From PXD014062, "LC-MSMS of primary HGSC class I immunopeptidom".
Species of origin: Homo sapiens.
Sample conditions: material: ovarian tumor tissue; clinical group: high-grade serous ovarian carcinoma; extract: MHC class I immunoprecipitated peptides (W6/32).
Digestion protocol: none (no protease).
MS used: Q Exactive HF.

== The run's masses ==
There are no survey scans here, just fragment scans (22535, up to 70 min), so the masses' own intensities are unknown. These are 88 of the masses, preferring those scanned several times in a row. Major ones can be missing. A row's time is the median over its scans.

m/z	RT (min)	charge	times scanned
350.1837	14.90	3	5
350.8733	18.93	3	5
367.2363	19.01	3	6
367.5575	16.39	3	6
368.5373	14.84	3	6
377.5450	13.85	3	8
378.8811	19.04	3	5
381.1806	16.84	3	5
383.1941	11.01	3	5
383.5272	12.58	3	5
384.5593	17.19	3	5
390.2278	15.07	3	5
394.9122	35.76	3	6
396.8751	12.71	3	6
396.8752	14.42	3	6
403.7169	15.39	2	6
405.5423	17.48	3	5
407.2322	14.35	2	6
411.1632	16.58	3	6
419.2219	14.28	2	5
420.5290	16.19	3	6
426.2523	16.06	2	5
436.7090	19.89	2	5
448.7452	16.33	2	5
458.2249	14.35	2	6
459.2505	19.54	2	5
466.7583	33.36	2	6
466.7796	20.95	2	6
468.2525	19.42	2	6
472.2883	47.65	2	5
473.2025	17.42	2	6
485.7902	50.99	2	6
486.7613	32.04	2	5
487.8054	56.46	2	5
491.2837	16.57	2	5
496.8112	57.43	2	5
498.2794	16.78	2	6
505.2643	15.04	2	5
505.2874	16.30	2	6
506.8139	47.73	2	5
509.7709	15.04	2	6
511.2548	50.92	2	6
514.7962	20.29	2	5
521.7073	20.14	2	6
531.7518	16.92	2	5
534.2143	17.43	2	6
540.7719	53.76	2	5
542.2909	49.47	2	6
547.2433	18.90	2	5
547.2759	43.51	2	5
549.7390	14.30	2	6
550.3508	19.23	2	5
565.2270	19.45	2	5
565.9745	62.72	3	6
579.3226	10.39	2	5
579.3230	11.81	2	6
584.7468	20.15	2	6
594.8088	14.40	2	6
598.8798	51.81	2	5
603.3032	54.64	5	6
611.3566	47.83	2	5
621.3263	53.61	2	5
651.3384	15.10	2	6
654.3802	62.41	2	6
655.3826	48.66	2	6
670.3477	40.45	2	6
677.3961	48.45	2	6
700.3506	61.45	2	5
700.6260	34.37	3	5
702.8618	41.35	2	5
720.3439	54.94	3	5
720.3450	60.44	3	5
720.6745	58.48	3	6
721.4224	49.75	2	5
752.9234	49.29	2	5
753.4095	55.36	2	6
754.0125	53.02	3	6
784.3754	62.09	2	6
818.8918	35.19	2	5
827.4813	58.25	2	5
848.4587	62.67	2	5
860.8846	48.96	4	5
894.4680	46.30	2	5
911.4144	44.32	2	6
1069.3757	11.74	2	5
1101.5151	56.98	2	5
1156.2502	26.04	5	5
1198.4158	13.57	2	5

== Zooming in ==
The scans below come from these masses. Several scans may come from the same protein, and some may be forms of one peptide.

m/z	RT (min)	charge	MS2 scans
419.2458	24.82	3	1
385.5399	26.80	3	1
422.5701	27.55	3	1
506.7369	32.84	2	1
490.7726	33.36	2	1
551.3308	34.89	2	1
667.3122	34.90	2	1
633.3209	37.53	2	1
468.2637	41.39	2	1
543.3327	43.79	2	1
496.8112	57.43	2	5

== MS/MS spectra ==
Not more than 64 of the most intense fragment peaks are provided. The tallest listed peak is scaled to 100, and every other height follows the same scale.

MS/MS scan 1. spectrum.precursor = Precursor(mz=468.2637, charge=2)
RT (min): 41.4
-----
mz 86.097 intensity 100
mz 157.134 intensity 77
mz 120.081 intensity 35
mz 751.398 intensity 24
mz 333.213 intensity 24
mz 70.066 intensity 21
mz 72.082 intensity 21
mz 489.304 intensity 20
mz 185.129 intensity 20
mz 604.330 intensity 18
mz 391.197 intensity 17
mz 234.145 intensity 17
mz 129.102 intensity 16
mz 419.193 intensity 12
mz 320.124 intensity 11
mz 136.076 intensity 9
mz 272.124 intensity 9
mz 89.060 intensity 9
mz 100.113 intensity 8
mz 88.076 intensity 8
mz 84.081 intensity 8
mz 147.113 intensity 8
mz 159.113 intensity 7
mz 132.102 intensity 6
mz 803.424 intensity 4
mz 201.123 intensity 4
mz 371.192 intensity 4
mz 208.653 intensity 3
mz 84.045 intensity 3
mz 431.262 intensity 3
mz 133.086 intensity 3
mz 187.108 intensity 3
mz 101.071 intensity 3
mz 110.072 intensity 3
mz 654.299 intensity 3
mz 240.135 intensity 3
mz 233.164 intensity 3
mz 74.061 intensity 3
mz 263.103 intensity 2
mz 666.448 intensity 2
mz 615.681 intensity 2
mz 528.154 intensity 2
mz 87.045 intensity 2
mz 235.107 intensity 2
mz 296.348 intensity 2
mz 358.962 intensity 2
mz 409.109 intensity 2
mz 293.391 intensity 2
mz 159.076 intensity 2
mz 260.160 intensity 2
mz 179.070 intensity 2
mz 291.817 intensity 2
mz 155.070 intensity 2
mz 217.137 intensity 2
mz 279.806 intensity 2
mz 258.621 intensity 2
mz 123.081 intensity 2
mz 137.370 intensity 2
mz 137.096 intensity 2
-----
Possible peptides: {"ALFDGVVSK": "almost certain"}
Identified fragments:
72.082 → imm V
84.081 → imm K-NH3
86.097 → imm L/I
120.081 → imm F
129.102 → y1-H2O
147.113 → y1
157.134 → a2
159.113 → int(VS-CO)
185.129 → b2
187.108 → int(VS)
234.145 → y2
235.107 → int(FD-CO)
263.103 → int(FD)
272.124 → int(DGV)
320.124 → int(FDG)
333.213 → y3
371.192 → int(DGVV)
419.193 → int(FDGV)
489.304 → y5
604.330 → y6
751.398 → y7

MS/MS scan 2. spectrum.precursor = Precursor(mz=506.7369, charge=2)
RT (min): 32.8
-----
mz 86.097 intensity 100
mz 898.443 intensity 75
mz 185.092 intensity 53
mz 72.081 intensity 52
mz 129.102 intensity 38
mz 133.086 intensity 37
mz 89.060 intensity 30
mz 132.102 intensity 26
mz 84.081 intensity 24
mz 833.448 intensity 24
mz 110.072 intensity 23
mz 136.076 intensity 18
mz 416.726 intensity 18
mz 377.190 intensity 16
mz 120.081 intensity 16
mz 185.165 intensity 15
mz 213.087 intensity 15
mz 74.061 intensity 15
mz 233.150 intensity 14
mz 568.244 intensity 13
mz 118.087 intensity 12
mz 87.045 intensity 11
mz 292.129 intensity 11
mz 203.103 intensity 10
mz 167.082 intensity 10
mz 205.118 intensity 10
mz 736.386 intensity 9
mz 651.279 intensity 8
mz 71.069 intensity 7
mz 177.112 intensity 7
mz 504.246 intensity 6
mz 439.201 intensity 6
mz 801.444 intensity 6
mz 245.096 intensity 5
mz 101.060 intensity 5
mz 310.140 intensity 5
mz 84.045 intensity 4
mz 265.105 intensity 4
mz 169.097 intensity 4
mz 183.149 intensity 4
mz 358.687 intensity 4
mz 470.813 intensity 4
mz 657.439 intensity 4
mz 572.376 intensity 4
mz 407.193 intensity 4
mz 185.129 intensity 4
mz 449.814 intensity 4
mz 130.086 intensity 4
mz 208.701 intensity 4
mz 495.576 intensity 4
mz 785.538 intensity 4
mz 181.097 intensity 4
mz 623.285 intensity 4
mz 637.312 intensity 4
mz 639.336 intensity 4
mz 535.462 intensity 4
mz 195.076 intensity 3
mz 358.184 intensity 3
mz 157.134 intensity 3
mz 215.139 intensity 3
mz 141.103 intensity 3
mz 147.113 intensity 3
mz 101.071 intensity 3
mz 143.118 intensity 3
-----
Possible peptides: {"DPPPPM[+15.9949]ETI": "almost certain"}
Identified fragments:
74.061 → imm T
84.045 → imm E-H2O
86.097 → imm L/I
132.102 → y1
185.092 → a2
195.076 → b2-H2O
213.087 → b2
215.139 → y2-H2O
233.150 → y2
292.129 → b3-H2O
310.140 → b3
407.193 → b4
439.201 → int(PPPM[+15.9949])
504.246 → b5
568.244 → int(PPPM[+15.9949]E)
623.285 → a6
639.336 → y6-CH4SO
651.279 → b6
736.386 → y7-CH4SO

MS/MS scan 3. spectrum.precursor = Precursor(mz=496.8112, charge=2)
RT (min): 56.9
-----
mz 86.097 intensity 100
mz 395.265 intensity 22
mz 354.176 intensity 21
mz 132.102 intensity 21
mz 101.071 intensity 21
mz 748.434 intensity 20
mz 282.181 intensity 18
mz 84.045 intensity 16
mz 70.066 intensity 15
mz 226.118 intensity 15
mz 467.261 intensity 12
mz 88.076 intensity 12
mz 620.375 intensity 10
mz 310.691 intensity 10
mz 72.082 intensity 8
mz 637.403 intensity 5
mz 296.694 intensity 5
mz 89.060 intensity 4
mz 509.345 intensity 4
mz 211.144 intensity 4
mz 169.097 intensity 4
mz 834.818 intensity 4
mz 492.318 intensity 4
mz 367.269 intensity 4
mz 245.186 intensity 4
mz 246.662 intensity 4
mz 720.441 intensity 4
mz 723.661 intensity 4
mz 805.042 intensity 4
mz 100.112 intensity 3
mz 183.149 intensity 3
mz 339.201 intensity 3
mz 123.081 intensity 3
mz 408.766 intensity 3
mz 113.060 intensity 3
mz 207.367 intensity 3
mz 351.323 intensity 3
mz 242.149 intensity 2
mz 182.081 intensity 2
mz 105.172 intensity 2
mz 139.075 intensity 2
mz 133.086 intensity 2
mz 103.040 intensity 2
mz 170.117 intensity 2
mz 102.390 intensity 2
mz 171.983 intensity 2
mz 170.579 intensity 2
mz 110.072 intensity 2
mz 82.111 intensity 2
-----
Possible peptides: {"LPALPQQLI": "almost certain"}
Identified fragments:
70.066 → imm P
84.045 → imm Q-NH3
86.097 → imm L/I
101.071 → imm Q
132.102 → y1
169.097 → int(PA)
183.149 → a2
211.144 → b2
226.118 → int(PQ)
242.149 → int(QL)
245.186 → y2
282.181 → b3
339.201 → int(LPQ)
354.176 → int(PQQ)
367.269 → a4
395.265 → b4
467.261 → int(LPQQ)
492.318 → b5
620.375 → b6
720.441 → a7
748.434 → b7

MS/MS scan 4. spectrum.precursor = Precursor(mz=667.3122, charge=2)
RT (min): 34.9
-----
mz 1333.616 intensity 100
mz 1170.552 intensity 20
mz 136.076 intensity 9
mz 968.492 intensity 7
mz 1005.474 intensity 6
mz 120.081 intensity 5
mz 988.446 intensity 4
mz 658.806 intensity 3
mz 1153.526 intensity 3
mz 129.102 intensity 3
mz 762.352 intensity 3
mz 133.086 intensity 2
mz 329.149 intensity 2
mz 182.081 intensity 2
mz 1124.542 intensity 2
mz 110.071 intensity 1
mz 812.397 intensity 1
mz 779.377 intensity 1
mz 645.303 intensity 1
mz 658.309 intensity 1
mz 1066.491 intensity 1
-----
Possible peptides: {"YSDRTRPEFY": "almost certain"}
Identified fragments:
120.081 → imm F
136.076 → imm Y
182.081 → y1
329.149 → y2
658.309 → parent-H2O 2+
762.352 → b6-NH3
779.377 → b6
812.397 → y6
968.492 → y7
988.446 → b8-NH3
1005.474 → b8
1066.491 → y8-NH3
1153.526 → y9-NH3
1170.552 → y9
1333.616 → parent

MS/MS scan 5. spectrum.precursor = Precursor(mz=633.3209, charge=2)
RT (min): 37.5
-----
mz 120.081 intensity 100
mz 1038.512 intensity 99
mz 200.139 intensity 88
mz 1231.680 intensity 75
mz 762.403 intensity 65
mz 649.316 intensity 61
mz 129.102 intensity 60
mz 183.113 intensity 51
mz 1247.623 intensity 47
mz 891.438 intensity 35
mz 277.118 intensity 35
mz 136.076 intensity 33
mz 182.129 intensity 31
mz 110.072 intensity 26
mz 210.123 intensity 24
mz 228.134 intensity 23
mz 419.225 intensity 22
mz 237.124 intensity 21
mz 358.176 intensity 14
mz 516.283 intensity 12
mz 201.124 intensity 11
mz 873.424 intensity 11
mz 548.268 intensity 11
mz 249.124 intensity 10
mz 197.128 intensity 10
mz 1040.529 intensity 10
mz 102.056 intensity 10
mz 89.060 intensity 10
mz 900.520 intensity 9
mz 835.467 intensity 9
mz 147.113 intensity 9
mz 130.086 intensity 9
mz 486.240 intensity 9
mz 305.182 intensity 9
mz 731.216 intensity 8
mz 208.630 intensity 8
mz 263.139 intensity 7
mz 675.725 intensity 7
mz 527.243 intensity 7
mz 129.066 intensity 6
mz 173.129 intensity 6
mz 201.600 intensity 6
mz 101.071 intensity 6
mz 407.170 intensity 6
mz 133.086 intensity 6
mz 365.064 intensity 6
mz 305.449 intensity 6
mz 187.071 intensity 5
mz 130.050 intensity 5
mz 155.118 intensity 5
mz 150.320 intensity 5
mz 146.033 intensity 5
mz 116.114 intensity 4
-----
Possible peptides: {"QVFEITENSAK": "almost certain"}
Identified fragments:
101.071 → a1
102.056 → imm E
120.081 → imm F
129.102 → y1-H2O
130.086 → y1-NH3
147.113 → y1
200.139 → a2
201.124 → y2-NH3
210.123 → b2-H2O
228.134 → b2
249.124 → int(FE-CO)
277.118 → int(FE)
305.182 → y3
358.176 → b3-NH3
419.225 → y4
486.240 → b4-H2O
548.268 → y5
649.316 → y6
762.403 → y7
873.424 → y8-H2O
891.438 → y8
1038.512 → y9

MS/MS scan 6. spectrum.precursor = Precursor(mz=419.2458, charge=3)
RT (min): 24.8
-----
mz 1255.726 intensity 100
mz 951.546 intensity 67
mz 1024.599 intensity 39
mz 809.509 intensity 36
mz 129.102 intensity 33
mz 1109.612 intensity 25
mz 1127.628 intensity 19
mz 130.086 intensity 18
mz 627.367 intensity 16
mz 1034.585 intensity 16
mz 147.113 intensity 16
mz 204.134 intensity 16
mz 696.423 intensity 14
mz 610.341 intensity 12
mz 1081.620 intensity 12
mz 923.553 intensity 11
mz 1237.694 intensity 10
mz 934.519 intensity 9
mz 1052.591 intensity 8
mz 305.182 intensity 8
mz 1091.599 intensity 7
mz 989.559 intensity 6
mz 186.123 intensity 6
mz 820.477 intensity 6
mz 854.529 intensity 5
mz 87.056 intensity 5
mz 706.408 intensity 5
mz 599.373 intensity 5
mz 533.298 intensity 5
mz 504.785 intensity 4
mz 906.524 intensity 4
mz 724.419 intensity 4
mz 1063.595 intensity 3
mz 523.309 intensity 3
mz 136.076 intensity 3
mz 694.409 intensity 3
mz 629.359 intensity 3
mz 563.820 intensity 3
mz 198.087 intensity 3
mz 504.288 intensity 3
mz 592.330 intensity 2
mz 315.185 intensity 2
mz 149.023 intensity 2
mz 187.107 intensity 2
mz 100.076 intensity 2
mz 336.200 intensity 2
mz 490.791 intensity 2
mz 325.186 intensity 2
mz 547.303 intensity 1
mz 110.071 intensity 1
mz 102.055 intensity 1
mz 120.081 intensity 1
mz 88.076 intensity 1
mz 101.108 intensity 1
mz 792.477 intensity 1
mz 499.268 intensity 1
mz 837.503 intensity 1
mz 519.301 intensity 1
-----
Possible peptides: {"RLRGGSPLNTGK": "almost certain"}
Identified fragments:
87.056 → imm N
101.108 → imm K
129.102 → y1-H2O
130.086 → y1-NH3
147.113 → y1
186.123 → y2-H2O
187.107 → y2-NH3
204.134 → y2
305.182 → y3
315.185 → y6 2+
325.186 → int(PLN)
523.309 → b5-NH3
599.373 → a6
610.341 → b6-NH3
627.367 → b6
629.359 → y6
696.423 → a7
706.408 → b7-H2O
724.419 → b7
809.509 → a8
820.477 → b8-NH3
837.503 → b8
923.553 → a9
934.519 → b9-NH3
951.546 → b9
1024.599 → a10
1034.585 → b10-H2O
1052.591 → b10
1081.620 → a11
1091.599 → b11-H2O
1109.612 → b11
1255.726 → parent

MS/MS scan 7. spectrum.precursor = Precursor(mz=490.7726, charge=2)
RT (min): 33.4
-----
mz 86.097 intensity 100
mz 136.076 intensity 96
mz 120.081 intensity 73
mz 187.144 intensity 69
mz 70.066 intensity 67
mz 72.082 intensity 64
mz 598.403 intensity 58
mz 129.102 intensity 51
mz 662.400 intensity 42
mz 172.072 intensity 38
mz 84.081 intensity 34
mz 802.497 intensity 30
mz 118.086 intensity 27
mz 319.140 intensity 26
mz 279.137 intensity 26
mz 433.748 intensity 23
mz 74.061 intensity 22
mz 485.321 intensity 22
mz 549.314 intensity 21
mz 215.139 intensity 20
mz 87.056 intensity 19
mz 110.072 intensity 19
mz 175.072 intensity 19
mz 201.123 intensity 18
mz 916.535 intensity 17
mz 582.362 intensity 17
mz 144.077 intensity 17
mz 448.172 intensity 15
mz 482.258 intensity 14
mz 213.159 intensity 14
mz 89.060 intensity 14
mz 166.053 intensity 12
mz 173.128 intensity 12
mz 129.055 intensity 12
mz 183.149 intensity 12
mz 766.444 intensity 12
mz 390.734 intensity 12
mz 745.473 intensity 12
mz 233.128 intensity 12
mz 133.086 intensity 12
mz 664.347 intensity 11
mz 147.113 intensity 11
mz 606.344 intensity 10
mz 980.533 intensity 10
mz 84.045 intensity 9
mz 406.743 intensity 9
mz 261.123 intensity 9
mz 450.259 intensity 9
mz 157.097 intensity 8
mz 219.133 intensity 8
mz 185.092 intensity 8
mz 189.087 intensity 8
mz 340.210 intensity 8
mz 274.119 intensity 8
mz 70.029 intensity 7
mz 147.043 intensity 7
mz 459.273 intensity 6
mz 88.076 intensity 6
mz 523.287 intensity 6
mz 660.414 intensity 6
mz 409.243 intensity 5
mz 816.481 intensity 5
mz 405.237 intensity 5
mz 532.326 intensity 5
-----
Possible peptides: {"NGFLM[+15.9949]RKV": "almost certain"}
Identified fragments:
72.082 → imm V
84.081 → imm K-NH3
86.097 → imm L/I
87.056 → a1
118.086 → y1
120.081 → imm F
144.077 → a2
172.072 → b2
319.140 → b3
405.237 → y6 2+
433.748 → y7 2+
482.258 → parent-NH3 2+
485.321 → y4-CH4SO
549.314 → y4
598.403 → y5-CH4SO
662.400 → y5
745.473 → y6-CH4SO
802.497 → y7-CH4SO
980.533 → parent

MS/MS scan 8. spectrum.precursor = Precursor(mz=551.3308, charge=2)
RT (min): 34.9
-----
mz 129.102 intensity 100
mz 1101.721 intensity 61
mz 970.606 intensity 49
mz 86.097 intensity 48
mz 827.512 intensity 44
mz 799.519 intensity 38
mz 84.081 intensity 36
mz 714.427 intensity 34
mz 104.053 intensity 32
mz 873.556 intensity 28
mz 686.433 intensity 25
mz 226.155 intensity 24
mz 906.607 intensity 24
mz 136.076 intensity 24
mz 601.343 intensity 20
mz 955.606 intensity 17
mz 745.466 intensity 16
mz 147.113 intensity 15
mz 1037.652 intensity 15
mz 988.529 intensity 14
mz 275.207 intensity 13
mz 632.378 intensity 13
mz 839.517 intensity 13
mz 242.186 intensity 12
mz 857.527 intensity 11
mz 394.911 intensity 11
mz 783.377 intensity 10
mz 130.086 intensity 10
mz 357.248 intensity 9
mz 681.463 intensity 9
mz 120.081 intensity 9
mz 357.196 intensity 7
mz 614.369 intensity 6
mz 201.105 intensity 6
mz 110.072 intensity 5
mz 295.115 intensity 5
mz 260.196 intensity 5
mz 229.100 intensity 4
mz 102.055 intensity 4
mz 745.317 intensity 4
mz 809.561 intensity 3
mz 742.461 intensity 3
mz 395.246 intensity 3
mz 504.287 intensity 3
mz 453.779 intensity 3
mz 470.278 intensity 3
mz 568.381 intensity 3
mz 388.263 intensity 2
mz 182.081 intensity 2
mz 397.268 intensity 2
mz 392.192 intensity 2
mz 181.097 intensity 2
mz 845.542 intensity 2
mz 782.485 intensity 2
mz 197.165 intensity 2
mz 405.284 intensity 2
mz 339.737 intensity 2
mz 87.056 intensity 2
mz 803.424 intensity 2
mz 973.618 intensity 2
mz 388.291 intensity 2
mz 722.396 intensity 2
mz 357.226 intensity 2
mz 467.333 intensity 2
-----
Possible peptides: {"MPKIKM[+15.9949]PKI": "almost certain"}
Identified fragments:
84.081 → imm K-NH3
86.097 → imm L/I
104.053 → imm M
201.105 → a2
229.100 → b2
242.186 → y2-H2O
260.196 → y2
357.196 → b3
357.248 → y3
467.333 → int(PKIK)
470.278 → b4
504.287 → y4
568.381 → y5-CH4SO
614.369 → int(PKIKM[+15.9949])
632.378 → y5
681.463 → y6-CH4SO
745.466 → y6
809.561 → y7-CH4SO
873.556 → y7
906.607 → y8-CH4SO
970.606 → y8

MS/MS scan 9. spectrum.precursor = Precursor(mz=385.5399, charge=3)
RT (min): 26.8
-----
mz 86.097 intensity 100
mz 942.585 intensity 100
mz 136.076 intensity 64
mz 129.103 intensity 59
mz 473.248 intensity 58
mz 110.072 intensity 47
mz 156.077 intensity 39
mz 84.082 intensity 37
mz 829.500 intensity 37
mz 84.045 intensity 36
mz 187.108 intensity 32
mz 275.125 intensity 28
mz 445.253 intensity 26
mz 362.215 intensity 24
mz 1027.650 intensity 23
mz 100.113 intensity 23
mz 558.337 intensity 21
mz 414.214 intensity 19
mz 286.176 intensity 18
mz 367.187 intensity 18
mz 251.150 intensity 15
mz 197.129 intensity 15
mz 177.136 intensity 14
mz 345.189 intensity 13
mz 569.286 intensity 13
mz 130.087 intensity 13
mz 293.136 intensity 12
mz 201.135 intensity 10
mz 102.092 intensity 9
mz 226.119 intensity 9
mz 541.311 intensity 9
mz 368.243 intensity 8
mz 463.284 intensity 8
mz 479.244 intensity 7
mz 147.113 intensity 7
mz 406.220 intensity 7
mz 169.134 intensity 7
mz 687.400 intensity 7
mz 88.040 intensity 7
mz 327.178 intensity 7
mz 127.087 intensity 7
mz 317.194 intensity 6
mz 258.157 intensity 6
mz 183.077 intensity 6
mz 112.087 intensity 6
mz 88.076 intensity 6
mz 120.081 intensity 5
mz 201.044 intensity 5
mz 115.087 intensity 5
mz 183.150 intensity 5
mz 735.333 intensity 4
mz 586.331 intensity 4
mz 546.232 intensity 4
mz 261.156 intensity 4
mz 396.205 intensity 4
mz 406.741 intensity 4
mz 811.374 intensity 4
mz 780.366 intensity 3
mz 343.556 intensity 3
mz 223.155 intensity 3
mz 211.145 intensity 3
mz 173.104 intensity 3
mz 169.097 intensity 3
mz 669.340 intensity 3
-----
Possible peptides: {"RTSQIYLHH": "almost certain"}
Identified fragments:
84.045 → imm Q-NH3
86.097 → imm L/I
110.072 → imm H
112.087 → imm R-NH3
136.076 → imm Y
156.077 → y1
258.157 → b2
275.125 → y2-H2O
293.136 → y2
317.194 → a3
327.178 → b3-H2O
345.189 → b3
406.220 → y3
414.214 → int(YLH)
445.253 → a4
473.248 → b4
558.337 → a5
569.286 → y4
586.331 → b5

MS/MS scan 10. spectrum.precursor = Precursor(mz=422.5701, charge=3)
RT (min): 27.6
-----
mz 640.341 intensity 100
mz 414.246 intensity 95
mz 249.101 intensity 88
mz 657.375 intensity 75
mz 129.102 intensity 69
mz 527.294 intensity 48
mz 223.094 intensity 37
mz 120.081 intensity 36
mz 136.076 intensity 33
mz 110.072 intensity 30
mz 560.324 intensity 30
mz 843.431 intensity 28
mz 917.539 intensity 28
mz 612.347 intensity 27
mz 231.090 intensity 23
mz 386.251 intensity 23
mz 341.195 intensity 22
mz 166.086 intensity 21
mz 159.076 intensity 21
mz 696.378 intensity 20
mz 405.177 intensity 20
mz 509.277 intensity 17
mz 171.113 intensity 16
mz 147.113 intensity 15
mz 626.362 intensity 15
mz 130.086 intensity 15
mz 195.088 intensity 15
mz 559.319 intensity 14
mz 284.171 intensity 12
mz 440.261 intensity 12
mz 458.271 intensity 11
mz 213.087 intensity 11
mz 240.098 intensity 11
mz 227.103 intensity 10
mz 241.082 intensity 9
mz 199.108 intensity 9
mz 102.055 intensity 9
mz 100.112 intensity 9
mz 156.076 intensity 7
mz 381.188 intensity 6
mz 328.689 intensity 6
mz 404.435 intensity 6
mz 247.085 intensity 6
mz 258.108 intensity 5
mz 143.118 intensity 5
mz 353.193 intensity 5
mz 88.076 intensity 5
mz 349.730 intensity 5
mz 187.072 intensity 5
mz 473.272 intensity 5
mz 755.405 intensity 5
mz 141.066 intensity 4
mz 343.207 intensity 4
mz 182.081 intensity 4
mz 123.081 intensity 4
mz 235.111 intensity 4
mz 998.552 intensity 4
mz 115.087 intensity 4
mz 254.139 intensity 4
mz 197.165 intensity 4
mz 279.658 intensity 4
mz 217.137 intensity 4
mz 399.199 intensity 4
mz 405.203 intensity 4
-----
Possible peptides: {"RVSAPEVSVGHK": "almost certain"}
Identified fragments:
102.055 → imm E
110.072 → imm H
120.081 → b2-NH3 2+
129.102 → y1-H2O
130.086 → y1-NH3
147.113 → y1
284.171 → y2
341.195 → y3
343.207 → b3
381.188 → int(SVGH)
386.251 → a4
414.246 → b4
440.261 → y4
527.294 → y5
612.347 → a6
626.362 → y6
640.341 → b6
755.405 → y7

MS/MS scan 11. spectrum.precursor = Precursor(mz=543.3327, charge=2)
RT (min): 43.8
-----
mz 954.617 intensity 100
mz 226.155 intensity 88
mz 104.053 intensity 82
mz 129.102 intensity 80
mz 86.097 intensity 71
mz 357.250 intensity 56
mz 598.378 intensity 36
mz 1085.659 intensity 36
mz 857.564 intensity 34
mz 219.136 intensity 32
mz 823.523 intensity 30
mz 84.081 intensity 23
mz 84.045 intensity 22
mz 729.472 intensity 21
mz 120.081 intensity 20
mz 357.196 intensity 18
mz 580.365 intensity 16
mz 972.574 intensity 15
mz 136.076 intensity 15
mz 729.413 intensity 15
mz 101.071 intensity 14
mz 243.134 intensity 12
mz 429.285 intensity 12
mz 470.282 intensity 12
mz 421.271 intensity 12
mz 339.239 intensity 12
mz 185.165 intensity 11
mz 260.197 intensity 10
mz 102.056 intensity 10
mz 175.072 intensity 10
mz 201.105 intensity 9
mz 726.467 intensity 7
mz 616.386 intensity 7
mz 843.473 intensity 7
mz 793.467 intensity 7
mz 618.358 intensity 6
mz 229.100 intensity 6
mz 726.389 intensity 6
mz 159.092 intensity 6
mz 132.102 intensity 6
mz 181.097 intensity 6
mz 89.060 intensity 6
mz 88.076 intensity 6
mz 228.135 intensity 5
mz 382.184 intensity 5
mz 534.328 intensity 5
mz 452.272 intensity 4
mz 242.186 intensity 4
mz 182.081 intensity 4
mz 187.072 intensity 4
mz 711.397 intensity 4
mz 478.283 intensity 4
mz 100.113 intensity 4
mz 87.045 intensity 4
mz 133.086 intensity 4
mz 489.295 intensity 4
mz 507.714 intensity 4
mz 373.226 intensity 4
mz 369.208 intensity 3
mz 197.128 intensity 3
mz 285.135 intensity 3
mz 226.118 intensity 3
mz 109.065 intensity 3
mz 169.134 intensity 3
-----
Compared with scan 8, the neutral mass is about 16.00 Da lighter. Shared peaks include scan 8's b2, b3, b4, y2 and y3. Moved by the same mass: that scan's y5 to 616.386, y6 to 729.472, y7 to 857.564, y8 to 954.617.
Possible peptides: {"MPKIKMPKI": "almost certain"}
Identified fragments:
84.081 → imm K-NH3
86.097 → imm L/I
104.053 → imm M
132.102 → y1
201.105 → a2
226.155 → int(PK)
229.100 → b2
242.186 → y2-H2O
260.197 → y2
339.239 → y3-H2O
357.196 → b3
357.250 → y3
373.226 → int(IKM)
429.285 → y7 2+
452.272 → b4-H2O
470.282 → b4
534.328 → parent-H2O 2+
580.365 → b5-H2O
598.378 → b5
616.386 → y5
729.413 → b6
729.472 → y6
857.564 → y7
954.617 → y8
1085.659 → parent

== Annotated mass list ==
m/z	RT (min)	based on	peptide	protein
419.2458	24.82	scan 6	RLRGGSPLNTGK	COL6A3
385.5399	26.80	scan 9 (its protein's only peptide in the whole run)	RTSQIYLHH	RIC1 (rests on one peptide)
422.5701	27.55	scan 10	RVSAPEVSVGHK	AHNAK
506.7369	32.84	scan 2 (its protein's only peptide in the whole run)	DPPPPM[+15.9949]ETI	KPNA4 (rests on one peptide)
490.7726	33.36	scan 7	NGFLM[+15.9949]RKV	COL6A3
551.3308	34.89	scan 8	MPKIKM[+15.9949]PKI	AHNAK
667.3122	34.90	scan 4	YSDRTRPEFY	COL6A3
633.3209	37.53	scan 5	QVFEITENSAK	COL6A3
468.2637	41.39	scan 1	ALFDGVVSK	GUF1
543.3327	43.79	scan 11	MPKIKMPKI	AHNAK
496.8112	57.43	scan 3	LPALPQQLI	COL6A3

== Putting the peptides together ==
- Scans 3, 4, 5, 6 and 7: 5 peptides of Collagen alpha-3(VI) chain (COL6A3, P12111). These scans cover residues 805-813, 1072-1081, 1507-1518, 2504-2511 and 2996-3006 of its 3177 residues.
- Scans 8, 10 and 11: 2 peptides of Neuroblast differentiation-associated protein AHNAK (AHNAK, Q09666). These scans cover residues 330-341 and 2766-2774 of its 5890 residues.